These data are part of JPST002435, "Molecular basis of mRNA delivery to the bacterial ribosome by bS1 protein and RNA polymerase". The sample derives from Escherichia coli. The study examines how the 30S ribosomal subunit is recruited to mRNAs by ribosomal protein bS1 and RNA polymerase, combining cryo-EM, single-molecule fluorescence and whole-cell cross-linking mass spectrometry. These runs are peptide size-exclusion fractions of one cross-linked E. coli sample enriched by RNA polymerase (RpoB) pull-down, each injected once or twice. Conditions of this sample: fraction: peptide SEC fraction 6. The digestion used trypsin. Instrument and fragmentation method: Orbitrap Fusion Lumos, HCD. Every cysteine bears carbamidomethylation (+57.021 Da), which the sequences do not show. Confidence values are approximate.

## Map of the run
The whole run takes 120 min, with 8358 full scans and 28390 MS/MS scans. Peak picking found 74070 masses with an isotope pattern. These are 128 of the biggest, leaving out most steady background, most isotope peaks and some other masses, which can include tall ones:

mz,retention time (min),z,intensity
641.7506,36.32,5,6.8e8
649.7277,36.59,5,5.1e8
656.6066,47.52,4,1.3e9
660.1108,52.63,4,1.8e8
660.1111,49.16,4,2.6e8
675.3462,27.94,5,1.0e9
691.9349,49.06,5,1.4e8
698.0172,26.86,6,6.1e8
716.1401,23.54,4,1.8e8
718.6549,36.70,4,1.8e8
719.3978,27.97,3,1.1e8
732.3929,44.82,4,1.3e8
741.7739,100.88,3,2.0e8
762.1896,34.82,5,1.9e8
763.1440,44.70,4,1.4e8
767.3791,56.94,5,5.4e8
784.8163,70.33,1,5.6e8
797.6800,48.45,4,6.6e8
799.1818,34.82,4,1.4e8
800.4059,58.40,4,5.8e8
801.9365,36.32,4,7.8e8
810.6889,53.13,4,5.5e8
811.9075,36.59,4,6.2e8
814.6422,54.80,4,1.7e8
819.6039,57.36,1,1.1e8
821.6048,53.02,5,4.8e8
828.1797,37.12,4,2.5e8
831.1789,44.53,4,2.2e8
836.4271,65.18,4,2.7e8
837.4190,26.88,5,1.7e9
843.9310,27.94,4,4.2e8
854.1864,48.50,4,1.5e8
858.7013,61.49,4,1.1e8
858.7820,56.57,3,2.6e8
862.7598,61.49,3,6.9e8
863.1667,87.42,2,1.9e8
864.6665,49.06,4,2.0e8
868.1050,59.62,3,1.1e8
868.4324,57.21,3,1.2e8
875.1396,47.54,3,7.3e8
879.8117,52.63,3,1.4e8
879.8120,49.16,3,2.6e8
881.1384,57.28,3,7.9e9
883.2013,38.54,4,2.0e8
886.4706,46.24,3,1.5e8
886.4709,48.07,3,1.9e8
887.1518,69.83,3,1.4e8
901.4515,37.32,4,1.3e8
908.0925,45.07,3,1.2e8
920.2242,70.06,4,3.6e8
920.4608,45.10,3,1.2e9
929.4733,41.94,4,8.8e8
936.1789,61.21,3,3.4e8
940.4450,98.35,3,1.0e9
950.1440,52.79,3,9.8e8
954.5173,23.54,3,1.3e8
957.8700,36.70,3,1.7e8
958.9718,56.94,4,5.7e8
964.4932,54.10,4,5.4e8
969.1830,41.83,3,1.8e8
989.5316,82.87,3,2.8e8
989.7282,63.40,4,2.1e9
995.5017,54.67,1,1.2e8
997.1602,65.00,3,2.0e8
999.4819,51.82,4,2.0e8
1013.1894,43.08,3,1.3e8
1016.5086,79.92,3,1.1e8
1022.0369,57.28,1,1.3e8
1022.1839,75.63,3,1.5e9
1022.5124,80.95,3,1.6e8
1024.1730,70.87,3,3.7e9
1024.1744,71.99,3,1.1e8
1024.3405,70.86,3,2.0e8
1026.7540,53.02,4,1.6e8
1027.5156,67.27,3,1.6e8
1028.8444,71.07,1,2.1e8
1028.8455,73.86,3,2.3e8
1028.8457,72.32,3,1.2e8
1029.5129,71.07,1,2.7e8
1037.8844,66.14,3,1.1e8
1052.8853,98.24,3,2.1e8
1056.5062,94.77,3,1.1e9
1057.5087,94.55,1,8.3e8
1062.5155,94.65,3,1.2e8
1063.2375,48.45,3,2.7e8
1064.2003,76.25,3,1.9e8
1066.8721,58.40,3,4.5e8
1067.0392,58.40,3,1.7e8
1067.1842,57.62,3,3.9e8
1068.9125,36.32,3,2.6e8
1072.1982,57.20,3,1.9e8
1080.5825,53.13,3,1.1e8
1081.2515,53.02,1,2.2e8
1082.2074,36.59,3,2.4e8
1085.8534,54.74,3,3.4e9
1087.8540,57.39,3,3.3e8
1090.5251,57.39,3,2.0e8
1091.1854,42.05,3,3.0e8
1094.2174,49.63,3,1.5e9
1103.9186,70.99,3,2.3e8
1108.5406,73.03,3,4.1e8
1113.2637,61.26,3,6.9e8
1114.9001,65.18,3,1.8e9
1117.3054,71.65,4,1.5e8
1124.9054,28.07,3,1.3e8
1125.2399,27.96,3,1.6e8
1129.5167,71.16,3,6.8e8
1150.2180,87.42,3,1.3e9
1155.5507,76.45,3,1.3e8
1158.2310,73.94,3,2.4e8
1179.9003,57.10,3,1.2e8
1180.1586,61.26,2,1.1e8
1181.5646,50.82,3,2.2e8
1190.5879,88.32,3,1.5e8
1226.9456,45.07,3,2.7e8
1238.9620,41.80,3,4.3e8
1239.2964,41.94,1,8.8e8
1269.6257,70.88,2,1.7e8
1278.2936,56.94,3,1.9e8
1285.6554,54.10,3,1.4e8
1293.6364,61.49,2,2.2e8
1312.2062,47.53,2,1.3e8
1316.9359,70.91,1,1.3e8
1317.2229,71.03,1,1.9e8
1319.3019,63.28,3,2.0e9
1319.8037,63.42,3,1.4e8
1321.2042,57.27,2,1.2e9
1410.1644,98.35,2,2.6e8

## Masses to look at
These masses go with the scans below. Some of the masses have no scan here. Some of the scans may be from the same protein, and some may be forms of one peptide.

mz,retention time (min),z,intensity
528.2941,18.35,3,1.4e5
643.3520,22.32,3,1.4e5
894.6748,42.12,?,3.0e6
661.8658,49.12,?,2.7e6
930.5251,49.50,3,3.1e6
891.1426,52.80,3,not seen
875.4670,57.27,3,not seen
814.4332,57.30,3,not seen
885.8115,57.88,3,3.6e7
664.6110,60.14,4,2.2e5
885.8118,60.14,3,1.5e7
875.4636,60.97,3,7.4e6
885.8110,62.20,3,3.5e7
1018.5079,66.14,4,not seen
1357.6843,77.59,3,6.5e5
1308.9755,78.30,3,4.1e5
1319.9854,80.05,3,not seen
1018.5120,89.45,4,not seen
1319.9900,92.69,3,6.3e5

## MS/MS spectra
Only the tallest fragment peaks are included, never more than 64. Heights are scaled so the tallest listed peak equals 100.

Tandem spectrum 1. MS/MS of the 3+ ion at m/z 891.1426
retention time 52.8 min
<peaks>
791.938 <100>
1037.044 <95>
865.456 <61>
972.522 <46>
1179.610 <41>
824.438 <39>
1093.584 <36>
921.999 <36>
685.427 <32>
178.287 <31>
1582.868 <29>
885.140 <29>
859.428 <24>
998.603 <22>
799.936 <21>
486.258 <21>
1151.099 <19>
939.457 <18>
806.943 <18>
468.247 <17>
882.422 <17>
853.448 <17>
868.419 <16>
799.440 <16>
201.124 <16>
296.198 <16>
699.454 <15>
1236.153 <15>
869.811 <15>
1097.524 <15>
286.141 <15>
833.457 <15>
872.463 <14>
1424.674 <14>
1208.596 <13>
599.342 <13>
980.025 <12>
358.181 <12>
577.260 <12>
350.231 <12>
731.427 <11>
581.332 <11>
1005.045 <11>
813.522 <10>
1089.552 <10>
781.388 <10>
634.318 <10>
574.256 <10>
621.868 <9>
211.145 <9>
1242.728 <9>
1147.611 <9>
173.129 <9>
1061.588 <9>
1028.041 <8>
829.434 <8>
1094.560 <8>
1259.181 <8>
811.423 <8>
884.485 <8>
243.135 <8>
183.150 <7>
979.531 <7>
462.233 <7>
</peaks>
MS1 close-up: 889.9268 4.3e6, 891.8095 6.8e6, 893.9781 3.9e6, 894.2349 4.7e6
Fragment matches: none
Match: no reliable match

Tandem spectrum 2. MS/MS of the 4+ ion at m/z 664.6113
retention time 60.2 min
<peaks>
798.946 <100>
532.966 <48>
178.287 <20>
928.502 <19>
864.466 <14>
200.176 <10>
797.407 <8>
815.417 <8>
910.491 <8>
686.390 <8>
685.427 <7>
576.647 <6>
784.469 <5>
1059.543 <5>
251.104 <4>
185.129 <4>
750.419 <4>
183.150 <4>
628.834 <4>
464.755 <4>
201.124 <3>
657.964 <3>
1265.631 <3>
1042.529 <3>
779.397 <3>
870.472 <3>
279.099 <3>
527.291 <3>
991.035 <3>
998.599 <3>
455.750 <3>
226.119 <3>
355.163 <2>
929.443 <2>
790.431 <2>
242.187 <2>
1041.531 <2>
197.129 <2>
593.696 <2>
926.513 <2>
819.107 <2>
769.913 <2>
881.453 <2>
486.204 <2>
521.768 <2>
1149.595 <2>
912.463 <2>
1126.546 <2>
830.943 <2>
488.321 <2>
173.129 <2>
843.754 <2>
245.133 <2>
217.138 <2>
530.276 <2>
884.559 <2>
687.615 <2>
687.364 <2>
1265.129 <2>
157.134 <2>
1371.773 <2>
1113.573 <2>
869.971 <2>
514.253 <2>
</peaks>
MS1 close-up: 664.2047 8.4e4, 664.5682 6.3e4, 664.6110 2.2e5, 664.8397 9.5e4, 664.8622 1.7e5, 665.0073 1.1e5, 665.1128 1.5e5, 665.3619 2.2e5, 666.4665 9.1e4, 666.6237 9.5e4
Fragment matches: none
Match: not identified

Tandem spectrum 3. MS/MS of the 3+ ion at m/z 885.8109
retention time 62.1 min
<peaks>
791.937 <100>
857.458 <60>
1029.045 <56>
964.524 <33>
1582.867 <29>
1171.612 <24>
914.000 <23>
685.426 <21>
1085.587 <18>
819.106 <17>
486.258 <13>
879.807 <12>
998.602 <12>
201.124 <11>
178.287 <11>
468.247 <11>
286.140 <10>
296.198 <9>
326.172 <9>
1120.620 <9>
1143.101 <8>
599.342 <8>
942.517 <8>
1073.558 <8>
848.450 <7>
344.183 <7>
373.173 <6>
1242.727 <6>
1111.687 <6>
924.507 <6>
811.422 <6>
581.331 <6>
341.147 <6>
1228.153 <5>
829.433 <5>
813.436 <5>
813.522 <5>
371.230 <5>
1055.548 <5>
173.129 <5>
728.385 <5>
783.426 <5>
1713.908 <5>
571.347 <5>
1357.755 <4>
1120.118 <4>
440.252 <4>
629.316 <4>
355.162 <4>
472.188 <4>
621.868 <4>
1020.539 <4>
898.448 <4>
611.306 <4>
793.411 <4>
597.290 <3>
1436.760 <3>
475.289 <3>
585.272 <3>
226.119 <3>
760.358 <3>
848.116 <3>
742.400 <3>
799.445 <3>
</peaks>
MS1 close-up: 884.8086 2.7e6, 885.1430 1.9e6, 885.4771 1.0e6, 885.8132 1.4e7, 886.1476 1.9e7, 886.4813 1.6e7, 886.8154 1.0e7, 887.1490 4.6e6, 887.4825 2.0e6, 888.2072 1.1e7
Fragment matches: none
Match: no peptide assigned

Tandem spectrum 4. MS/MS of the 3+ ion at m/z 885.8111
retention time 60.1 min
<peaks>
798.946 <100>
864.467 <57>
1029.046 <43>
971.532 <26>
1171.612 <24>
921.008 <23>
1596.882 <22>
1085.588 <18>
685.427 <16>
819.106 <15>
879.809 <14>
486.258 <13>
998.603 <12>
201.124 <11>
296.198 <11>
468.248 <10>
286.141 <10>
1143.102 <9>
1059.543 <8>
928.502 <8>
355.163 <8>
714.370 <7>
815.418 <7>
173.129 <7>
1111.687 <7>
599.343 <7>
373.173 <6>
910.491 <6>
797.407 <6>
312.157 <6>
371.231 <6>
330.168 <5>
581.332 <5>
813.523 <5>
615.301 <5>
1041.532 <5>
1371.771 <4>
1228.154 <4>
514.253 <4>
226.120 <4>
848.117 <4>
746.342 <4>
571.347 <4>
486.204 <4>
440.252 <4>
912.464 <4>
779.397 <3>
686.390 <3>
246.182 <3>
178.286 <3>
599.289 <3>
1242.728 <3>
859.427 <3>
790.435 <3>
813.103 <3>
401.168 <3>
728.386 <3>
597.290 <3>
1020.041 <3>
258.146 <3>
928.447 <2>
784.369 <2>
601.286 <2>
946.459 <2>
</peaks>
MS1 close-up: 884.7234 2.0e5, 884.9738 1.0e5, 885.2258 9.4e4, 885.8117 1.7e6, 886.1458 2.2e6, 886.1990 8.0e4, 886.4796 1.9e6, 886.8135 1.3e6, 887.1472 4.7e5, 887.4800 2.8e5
Fragment matches: none
Match: unknown

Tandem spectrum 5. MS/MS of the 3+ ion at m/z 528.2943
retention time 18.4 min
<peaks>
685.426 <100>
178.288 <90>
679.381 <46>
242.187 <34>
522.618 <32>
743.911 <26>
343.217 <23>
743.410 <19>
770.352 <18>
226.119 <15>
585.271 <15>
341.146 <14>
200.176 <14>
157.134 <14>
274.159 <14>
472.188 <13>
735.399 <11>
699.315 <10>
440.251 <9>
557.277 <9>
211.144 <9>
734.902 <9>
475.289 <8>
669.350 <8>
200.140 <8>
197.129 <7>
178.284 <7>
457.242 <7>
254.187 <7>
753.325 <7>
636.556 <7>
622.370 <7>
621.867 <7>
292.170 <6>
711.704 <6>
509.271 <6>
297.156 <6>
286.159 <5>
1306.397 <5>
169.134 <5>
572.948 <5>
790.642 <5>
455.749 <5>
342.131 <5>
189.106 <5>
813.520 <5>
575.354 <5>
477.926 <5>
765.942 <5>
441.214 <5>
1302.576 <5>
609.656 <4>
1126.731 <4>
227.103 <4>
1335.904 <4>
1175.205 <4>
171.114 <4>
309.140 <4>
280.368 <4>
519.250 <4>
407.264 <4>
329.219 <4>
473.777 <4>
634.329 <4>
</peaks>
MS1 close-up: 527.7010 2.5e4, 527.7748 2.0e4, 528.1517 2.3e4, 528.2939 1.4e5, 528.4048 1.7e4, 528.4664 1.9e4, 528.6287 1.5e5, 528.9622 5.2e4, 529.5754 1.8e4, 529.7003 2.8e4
Fragment matches: {"475.289": "y5", "685.426": "y7", "343.217": "y7^2", "813.520": "y8", "407.264": "y8^2", "621.867": "y12^2", "679.381": "y13^2", "743.410": "y14^2", "226.119": "b2", "341.146": "b3", "472.188": "b4", "585.271": "b5", "699.315": "b6", "770.352": "b7", "669.350": "b13^2", "734.902": "y14-NH3^2", "753.325": "b7-NH3", "441.214": "b8-NH3^2", "557.277": "a5", "522.618": "p-NH3^3", "171.114": "internal AV", "200.140": "internal AK", "211.144": "internal PI", "440.251": "internal PISAA", "622.370": "y12^2 M+1", "735.399": "y14-NH3^2 M+1", "743.911": "y14^2 M+1"}
Match: PQDMINAKPISAAVK (0.99)

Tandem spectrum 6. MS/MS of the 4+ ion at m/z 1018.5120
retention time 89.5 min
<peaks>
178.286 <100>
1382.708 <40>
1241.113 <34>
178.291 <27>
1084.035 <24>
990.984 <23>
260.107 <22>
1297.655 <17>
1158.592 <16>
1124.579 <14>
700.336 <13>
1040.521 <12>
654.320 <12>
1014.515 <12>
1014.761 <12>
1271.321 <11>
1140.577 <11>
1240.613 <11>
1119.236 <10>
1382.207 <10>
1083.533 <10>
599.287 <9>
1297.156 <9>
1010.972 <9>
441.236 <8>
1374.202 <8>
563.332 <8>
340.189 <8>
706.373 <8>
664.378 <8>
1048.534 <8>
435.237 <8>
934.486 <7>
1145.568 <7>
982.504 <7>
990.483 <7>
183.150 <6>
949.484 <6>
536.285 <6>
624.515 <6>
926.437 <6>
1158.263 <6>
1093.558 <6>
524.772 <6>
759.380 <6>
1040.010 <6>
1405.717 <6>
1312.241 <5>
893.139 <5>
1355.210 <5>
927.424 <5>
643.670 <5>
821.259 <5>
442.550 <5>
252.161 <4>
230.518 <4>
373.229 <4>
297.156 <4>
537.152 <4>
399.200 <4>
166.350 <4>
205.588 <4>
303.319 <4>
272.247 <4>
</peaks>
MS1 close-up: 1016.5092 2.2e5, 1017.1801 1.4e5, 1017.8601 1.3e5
Fragment matches: {"563.332": "y4", "664.378": "y5", "759.380": "y12^2", "990.984": "y16^2", "1040.521": "y17^2", "1084.035": "y18^2", "1140.577": "y19^2", "1241.113": "y21^2", "1297.655": "y22^2", "1382.708": "y24^2", "1124.579": "y30^3", "1158.263": "y31^3", "1271.321": "y34^3", "260.107": "b2", "599.287": "b5", "700.336": "b6", "926.437": "b8", "1374.202": "y24-NH3^2", "340.189": "internal PIE", "441.236": "internal PIET", "1158.592": "y31^3 M+1"}
Match: VCPIETPEGPNIGLINSLSVYAQTN(deam)EYGFLETPYRK (0.70); else VCPIETPEGPNIGLINSLSVYAQ(deam)TNEYGFLETPYRK (0.05); else something unlisted (0.25)
Positional isomers that this scan does not fully resolve.

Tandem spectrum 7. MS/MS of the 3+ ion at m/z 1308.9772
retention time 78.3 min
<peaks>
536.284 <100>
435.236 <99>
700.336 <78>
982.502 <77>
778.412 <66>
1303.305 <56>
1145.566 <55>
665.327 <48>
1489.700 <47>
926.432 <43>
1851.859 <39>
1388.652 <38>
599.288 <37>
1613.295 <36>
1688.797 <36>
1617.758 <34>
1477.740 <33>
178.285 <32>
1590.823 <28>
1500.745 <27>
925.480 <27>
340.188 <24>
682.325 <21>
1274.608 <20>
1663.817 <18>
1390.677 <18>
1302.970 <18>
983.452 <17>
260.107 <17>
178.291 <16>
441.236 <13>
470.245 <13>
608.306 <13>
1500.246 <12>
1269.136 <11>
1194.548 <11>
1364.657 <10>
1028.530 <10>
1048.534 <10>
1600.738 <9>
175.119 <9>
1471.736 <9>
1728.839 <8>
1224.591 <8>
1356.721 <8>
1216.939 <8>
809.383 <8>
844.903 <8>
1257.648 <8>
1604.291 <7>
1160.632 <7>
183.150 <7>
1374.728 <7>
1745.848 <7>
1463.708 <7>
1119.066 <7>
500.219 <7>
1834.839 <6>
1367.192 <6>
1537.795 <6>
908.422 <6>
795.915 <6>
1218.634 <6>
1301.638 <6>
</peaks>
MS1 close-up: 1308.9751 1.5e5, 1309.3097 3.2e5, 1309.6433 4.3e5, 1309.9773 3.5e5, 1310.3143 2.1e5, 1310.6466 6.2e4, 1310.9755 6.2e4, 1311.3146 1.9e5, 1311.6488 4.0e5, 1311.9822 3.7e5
Fragment matches: {"175.119": "y1", "435.236": "y3", "536.284": "y4", "665.327": "y5", "778.412": "y6", "925.480": "y7", "982.502": "y8", "1145.566": "y9", "1274.608": "y10", "1388.652": "y11", "1489.700": "y12", "1617.758": "y13", "809.383": "y13^2", "1688.797": "y14", "844.903": "y14^2", "1851.859": "y15", "1224.591": "y21^2", "1471.736": "y26^2", "1500.246": "y27^2", "1613.295": "y29^2", "1663.817": "y30^2", "260.107": "b2", "470.245": "b4", "599.288": "b5", "700.336": "b6", "926.432": "b8", "983.452": "b9", "1194.548": "b11", "1364.657": "b13", "1477.740": "b14", "1590.823": "b15", "1600.738": "y13-NH3", "1834.839": "y15-NH3", "1604.291": "y29-H2O^2", "682.325": "b6-H2O", "908.422": "b8-H2O", "1302.970": "p-H2O^3", "1303.305": "p-NH3^3", "340.188": "internal PIE", "441.236": "internal PIET", "500.219": "internal CPIE", "608.306": "internal PEGPNI", "1500.745": "y27^2 M+1"}
Match: VCPIETPEGPNIGLIN(-nh3)SLSVYAQTNEYGFLETPYR (0.70); else something unlisted (0.30)

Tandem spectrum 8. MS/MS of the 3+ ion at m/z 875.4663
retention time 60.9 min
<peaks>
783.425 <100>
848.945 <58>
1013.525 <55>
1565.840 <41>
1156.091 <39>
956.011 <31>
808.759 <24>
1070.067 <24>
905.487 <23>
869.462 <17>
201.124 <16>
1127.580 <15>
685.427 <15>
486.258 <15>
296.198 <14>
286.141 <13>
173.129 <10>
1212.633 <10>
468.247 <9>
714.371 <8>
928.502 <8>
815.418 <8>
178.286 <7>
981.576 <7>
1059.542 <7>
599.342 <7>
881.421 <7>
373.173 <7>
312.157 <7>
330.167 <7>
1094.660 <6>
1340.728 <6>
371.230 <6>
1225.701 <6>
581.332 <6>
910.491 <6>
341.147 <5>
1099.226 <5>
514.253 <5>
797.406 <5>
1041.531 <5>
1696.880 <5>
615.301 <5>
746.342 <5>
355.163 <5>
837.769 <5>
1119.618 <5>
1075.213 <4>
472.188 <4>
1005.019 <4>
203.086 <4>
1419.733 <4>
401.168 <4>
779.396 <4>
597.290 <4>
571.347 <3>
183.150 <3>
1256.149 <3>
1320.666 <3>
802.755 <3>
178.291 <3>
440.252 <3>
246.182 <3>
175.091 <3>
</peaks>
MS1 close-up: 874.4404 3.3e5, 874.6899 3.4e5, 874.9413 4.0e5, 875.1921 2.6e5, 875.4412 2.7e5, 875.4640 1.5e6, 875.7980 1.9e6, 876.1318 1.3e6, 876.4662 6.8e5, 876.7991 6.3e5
Fragment matches: {"246.182": "y2", "685.427": "y7", "981.576": "y10", "1094.660": "y11", "1225.701": "y12", "1340.728": "y13", "1565.840": "y15", "783.425": "y15^2", "1696.880": "y16", "848.945": "y16^2", "905.487": "y17^2", "956.011": "y18^2", "1013.525": "y19^2", "1070.067": "y20^2", "1127.580": "y21^2", "1156.091": "y22^2", "1212.633": "y23^2", "808.759": "y23^3", "1256.149": "y24^2", "837.769": "y24^3", "201.124": "b2", "371.230": "b4", "486.258": "b5", "599.342": "b6", "714.371": "b7", "815.418": "b8", "928.502": "b9", "1059.542": "b10", "571.347": "y6-NH3", "1005.019": "y19-NH3^2", "296.198": "b3-H2O", "468.247": "b5-H2O", "581.332": "b6-H2O", "797.406": "b8-H2O", "910.491": "b9-H2O", "1041.531": "b10-H2O", "173.129": "a2", "869.462": "p-H2O^3", "286.141": "internal LGD", "312.157": "internal LDT-H2O", "330.167": "internal LDT", "341.147": "internal PQD", "373.173": "internal SLGD", "401.168": "internal GDLD", "440.252": "internal PISAA", "472.188": "internal MPQD"}
Match: LSLGDLDTLMPQDMIN(-nh3)AKPISAAVK (0.70); else something unlisted (0.30)

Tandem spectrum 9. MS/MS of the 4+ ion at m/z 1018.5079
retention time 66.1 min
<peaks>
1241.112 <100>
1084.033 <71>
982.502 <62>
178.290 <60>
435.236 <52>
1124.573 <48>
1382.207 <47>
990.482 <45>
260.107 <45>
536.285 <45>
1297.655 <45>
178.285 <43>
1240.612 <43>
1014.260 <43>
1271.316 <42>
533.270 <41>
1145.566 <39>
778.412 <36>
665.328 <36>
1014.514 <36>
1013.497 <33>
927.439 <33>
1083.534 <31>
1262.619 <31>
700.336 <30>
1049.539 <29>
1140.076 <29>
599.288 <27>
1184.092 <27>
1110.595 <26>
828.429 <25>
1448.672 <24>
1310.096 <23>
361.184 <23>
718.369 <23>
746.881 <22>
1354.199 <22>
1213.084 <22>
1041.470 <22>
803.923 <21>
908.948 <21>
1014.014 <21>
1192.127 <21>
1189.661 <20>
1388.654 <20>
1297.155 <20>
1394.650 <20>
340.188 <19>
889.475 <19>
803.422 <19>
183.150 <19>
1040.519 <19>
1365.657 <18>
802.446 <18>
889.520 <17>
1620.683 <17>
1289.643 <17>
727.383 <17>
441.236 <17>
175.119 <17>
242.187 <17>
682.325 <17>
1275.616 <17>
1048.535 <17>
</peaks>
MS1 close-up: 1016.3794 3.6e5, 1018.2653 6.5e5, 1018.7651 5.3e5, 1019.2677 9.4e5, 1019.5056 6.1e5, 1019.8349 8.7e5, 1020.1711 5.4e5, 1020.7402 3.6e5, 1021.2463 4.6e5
Fragment matches: {"1110.595": "y9", "908.948": "y15^2", "990.482": "y16^2", "1083.534": "y18^2", "1140.076": "y19^2", "1240.612": "y21^2", "1297.155": "y22^2", "1382.207": "y24^2", "1124.573": "y30^3", "1271.316": "y34^3", "260.107": "b2", "599.288": "b5", "700.336": "b6", "889.475": "y7-NH3", "682.325": "b6-H2O", "1014.014": "p-H2O^4", "1014.260": "p-NH3^4", "340.188": "internal PIE", "441.236": "internal PIET", "1014.514": "p-NH3^4 M+1", "1084.033": "y18^2 M+1", "1241.112": "y21^2 M+1", "1297.655": "y22^2 M+1"}
Match: VCPIETPEGPN(deam)IGLINSLSVYAQTNEYGFLETPYRK (0.65); else VCPIETPEGPNIGLINSLSVYAQTNEYGFLETPYRK picked at isotope +1 (0.10); else VCPIETPEGPNIGLIN(deam)SLSVYAQTNEYGFLETPYRK (0.05); else something unlisted (0.20)

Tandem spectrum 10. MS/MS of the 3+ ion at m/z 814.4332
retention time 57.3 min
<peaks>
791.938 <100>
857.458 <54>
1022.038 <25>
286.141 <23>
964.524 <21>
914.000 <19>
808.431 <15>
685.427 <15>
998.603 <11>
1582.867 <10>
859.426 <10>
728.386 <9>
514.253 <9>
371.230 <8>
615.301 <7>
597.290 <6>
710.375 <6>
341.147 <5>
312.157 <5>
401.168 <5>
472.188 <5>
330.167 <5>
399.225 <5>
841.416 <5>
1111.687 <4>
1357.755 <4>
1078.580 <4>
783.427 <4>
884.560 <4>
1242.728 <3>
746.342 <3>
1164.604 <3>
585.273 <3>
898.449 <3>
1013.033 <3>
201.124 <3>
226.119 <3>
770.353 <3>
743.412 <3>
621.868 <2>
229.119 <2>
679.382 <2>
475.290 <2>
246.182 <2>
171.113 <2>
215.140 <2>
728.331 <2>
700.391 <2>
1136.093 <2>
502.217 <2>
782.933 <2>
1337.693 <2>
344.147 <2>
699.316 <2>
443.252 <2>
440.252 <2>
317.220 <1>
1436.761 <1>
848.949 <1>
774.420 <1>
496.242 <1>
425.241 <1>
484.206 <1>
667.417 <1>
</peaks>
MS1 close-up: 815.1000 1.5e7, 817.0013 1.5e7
Against scan 5, the neutral mass is about 858.42 Da heavier. The peaks in common include scan 5's y5, y7, y12^2, y13^2 and y14^2.
Fragment matches: {"246.182": "y2", "317.220": "y3", "475.290": "y5", "685.427": "y7", "884.560": "y9", "998.603": "y10", "1111.687": "y11", "1242.728": "y12", "621.868": "y12^2", "1357.755": "y13", "679.382": "y13^2", "743.412": "y14^2", "1582.867": "y15", "791.938": "y15^2", "857.458": "y16^2", "914.000": "y17^2", "964.524": "y18^2", "1022.038": "y19^2", "1078.580": "y20^2", "1136.093": "y21^2", "1164.604": "y22^2", "171.113": "b2", "286.141": "b3", "399.225": "b4", "514.253": "b5", "615.301": "b6", "728.386": "b7", "859.426": "b8", "371.230": "y4-NH3", "667.417": "y7-H2O", "782.933": "y15-H2O^2", "783.427": "y15-NH3^2", "848.949": "y16-NH3^2", "1013.033": "y19-H2O^2", "496.242": "b5-H2O", "597.290": "b6-H2O", "710.375": "b7-H2O", "841.416": "b8-H2O", "700.391": "a7", "808.431": "p-H2O^3", "201.124": "internal IS", "215.140": "internal TL", "226.119": "internal PQ", "229.119": "internal DL", "312.157": "internal LDT-H2O", "330.167": "internal LDT", "341.147": "internal PQD", "344.147": "internal DLD", "401.168": "internal GDLD", "440.252": "internal PISAA", "443.252": "internal LDTL", "472.188": "internal MPQD", "585.273": "internal PQDMI", "699.316": "internal PQDMIN"}
Match: LGDLDTLMPQDMINAKPISAAVK (0.99)

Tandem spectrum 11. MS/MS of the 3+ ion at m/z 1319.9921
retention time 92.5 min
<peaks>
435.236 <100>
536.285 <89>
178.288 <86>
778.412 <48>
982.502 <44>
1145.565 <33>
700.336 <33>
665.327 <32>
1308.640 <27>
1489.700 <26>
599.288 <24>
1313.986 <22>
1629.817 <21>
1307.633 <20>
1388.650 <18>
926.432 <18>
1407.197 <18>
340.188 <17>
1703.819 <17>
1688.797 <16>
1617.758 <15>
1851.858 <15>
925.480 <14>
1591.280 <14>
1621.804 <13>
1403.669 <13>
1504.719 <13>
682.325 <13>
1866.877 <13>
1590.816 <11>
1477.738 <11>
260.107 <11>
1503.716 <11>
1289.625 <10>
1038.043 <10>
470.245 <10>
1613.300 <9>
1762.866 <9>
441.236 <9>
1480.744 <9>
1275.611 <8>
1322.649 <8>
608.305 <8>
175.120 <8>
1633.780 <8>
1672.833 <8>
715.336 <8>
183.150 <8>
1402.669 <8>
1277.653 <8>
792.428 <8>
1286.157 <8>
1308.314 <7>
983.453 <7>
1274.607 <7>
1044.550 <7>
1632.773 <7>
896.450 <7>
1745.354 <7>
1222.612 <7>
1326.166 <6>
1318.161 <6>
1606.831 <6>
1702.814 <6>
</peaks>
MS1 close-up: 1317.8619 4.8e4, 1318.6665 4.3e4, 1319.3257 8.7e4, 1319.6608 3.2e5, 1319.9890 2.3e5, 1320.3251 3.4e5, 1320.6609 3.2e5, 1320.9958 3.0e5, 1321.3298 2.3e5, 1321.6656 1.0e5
Fragment matches: none
Match: unidentified

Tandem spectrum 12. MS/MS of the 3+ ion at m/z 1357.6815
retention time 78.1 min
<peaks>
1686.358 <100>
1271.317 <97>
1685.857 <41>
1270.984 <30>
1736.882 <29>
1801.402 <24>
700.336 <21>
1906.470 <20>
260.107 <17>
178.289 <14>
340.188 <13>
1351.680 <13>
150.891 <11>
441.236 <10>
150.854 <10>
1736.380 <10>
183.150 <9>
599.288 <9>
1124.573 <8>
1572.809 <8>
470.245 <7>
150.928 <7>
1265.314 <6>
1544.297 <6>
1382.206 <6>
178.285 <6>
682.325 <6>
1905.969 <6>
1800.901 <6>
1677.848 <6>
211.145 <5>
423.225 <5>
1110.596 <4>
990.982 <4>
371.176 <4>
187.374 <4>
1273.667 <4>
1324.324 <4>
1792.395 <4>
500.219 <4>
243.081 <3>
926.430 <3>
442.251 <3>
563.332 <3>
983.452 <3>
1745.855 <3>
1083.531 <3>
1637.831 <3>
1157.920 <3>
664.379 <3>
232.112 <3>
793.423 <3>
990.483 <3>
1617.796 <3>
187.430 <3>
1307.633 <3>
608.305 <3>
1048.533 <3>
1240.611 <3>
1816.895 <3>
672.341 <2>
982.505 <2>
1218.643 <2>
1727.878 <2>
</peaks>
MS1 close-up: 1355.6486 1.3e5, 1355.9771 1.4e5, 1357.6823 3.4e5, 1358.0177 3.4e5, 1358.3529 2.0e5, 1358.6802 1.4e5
Fragment matches: {"563.332": "y4", "664.379": "y5", "793.423": "y6", "1110.596": "y9", "1273.667": "y10", "1617.796": "y13", "1745.855": "y14", "1816.895": "y15", "990.483": "y16^2", "1083.531": "y18^2", "1240.611": "y21^2", "1382.206": "y24^2", "1544.297": "y27^2", "1572.809": "y28^2", "1685.857": "y30^2", "1736.380": "y31^2", "1800.901": "y32^2", "1905.969": "y34^2", "1270.984": "y34^3", "1324.324": "y35^3", "260.107": "b2", "470.245": "b4", "599.288": "b5", "700.336": "b6", "926.430": "b8", "983.452": "b9", "1307.633": "b12", "1727.878": "y31-NH3^2", "1792.395": "y32-NH3^2", "682.325": "b6-H2O", "232.112": "a2", "442.251": "a4", "672.341": "a6", "1351.680": "p-NH3^3", "340.188": "internal PIE", "371.176": "internal CPI", "441.236": "internal PIET", "500.219": "internal CPIE", "608.305": "internal PEGPNI", "990.982": "y16^2 M+1", "1271.317": "y34^3 M+1", "1686.358": "y30^2 M+1", "1736.882": "y31^2 M+1", "1801.402": "y32^2 M+1", "1906.470": "y34^2 M+1"}
Match: VCPIETPEGPNIGLINSLSVYAQTNEYGFLETPYRK picked at isotope +1 (0.90)

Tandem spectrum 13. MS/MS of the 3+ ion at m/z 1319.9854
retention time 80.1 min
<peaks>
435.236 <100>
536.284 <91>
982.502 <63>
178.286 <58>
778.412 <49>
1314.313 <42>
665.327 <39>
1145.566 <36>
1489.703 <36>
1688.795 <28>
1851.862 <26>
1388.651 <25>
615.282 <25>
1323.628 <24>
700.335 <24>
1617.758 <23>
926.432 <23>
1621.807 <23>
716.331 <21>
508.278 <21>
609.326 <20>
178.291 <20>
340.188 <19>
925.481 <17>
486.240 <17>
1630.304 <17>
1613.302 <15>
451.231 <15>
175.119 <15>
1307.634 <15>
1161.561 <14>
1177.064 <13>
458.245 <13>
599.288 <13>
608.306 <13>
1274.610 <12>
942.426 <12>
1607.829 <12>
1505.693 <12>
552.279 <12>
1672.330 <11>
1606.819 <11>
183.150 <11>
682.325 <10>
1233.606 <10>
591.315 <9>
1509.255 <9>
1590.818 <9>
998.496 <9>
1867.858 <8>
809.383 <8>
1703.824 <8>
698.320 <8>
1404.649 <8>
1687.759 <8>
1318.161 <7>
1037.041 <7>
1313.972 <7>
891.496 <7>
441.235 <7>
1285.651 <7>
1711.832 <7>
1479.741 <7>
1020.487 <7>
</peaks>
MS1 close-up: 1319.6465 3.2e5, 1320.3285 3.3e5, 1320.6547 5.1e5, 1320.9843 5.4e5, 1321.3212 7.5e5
Fragment matches: {"175.119": "y1", "435.236": "y3", "536.284": "y4", "665.327": "y5", "778.412": "y6", "925.481": "y7", "982.502": "y8", "1145.566": "y9", "1274.610": "y10", "1388.651": "y11", "1489.703": "y12", "1617.758": "y13", "809.383": "y13^2", "1688.795": "y14", "1851.862": "y15", "926.432": "y15^2", "1318.161": "y23^2", "1621.807": "y29^2", "1672.330": "y30^2", "486.240": "b4", "615.282": "b5", "716.331": "b6", "942.426": "b8", "1323.628": "b12", "1606.819": "b15", "1613.302": "y29-NH3^2", "698.320": "b6-H2O", "1703.824": "b16-NH3", "458.245": "a4", "1313.972": "p-H2O^3", "1314.313": "p-NH3^3", "441.235": "internal IETP", "608.306": "internal PEGPNI", "1607.829": "b15 M+1"}
Match: VCP(ox)IETPEGPNIGLINSLSVYAQTNEYGFLETPYR (0.70); else something unlisted (0.30)

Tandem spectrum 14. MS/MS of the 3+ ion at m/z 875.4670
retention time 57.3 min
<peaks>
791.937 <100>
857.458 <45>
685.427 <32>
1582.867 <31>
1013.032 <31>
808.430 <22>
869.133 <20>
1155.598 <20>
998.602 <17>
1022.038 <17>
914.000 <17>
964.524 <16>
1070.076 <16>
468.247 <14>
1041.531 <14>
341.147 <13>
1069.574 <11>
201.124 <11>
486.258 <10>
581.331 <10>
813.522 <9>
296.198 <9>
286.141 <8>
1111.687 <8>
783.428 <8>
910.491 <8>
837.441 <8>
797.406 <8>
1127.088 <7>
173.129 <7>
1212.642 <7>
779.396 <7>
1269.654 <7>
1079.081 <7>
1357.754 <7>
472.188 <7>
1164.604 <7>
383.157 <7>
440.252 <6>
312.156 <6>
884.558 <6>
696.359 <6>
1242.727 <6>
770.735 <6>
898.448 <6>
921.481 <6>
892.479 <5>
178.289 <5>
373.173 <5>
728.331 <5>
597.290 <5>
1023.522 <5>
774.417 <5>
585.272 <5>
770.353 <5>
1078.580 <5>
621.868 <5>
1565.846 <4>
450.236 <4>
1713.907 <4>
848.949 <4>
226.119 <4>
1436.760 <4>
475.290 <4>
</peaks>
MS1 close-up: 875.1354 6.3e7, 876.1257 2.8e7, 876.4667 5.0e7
Fragment matches: none
Match: unknown

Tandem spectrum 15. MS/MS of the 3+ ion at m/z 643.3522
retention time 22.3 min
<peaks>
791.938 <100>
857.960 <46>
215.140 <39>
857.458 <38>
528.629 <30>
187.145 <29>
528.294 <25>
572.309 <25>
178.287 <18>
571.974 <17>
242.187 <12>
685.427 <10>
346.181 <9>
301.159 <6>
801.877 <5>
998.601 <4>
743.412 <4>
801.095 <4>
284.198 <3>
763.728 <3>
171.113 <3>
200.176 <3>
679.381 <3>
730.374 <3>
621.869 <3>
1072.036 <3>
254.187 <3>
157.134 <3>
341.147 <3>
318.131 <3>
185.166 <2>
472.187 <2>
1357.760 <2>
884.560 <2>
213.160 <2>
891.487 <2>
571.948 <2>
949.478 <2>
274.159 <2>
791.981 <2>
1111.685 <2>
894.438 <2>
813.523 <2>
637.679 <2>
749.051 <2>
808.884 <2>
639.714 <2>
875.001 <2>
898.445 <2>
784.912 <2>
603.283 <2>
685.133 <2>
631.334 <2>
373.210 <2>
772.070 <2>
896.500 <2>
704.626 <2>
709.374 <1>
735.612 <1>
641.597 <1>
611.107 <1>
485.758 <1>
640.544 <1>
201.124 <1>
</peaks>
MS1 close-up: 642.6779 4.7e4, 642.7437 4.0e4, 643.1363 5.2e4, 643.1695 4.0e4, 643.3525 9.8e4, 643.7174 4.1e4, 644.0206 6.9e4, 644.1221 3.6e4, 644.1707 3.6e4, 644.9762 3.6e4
Relative to scan 5, the neutral mass is about 345.17 Da heavier. Recurring here: scan 5's y7, y8, y12^2, y13^2 and y14^2.
Fragment matches: {"685.427": "y7", "813.523": "y8", "884.560": "y9", "998.601": "y10", "1111.685": "y11", "621.869": "y12^2", "1357.760": "y13", "679.381": "y13^2", "743.412": "y14^2", "791.938": "y15^2", "528.294": "y15^3", "857.458": "y16^2", "571.974": "y16^3", "215.140": "b2", "346.181": "b3", "187.145": "a2", "637.679": "p-NH3^3", "171.113": "internal AV", "201.124": "internal IS", "341.147": "internal PQD", "472.187": "internal MPQD", "528.629": "y15^3 M+1", "572.309": "y16^3 M+1", "857.960": "y16^2 M+1"}
Match: TLMPQDMINAKPISAAVK (0.99)

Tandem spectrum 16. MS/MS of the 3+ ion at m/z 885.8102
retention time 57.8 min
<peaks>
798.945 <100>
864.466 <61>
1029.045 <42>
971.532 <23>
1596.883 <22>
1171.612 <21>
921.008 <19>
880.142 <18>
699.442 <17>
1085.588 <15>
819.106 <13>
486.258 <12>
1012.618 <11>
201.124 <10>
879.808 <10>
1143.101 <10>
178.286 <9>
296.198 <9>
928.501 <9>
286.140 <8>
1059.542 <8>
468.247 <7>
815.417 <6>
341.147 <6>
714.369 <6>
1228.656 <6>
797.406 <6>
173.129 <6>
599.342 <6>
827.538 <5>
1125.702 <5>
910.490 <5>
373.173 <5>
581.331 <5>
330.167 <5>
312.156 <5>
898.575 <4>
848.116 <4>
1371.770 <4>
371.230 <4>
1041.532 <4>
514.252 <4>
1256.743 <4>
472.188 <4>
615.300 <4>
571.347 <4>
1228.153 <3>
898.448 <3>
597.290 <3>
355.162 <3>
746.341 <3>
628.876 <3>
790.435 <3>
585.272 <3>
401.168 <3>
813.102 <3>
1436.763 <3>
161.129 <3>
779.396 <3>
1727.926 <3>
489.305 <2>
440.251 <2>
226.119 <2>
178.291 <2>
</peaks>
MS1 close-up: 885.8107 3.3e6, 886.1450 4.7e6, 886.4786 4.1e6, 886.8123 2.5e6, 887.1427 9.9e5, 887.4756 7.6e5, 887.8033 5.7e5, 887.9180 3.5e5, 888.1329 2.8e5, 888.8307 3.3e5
Fragment matches: none
Match: no confident match

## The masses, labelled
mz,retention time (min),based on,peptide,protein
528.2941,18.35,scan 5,PQDMINAKPISAAVK,rpoB
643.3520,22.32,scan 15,TLMPQDMINAKPISAAVK,rpoB
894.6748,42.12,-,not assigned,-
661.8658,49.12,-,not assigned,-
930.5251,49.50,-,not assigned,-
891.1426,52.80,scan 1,not assigned,-
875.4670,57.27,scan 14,not assigned,-
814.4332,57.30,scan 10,LGDLDTLMPQDMINAKPISAAVK,rpoB
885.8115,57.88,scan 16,not assigned,-
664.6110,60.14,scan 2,not assigned,-
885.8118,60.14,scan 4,not assigned,-
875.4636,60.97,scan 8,LSLGDLDTLMPQDMIN(-nh3)AKPISAAVK (uncertain),"rpoB, if the peptide is right"
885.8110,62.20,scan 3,not assigned,-
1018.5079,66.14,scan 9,VCPIETPEGPN(deam)IGLINSLSVYAQTNEYGFLETPYRK (uncertain),"rpoB, if the peptide is right"
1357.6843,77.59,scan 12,VCPIETPEGPNIGLINSLSVYAQTNEYGFLETPYRK picked at isotope +1,rpoB
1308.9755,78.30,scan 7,VCPIETPEGPNIGLIN(-nh3)SLSVYAQTNEYGFLETPYR (uncertain),"rpoB, if the peptide is right"
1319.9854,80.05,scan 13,VCP(ox)IETPEGPNIGLINSLSVYAQTNEYGFLETPYR (uncertain),"rpoB, if the peptide is right"
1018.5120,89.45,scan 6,VCPIETPEGPNIGLINSLSVYAQTN(deam)EYGFLETPYRK (uncertain),"rpoB, if the peptide is right"
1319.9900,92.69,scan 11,not assigned,-

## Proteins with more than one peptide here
- Scans 5, 10, 12 and 15: 4 peptides of DNA-directed RNA polymerase subunit beta (rpoB, P0A8V4). These scans cover residues 481-503 and 558-593 of its 1342 residues. Scans 6, 7, 8, 9 and 13 may belong here too.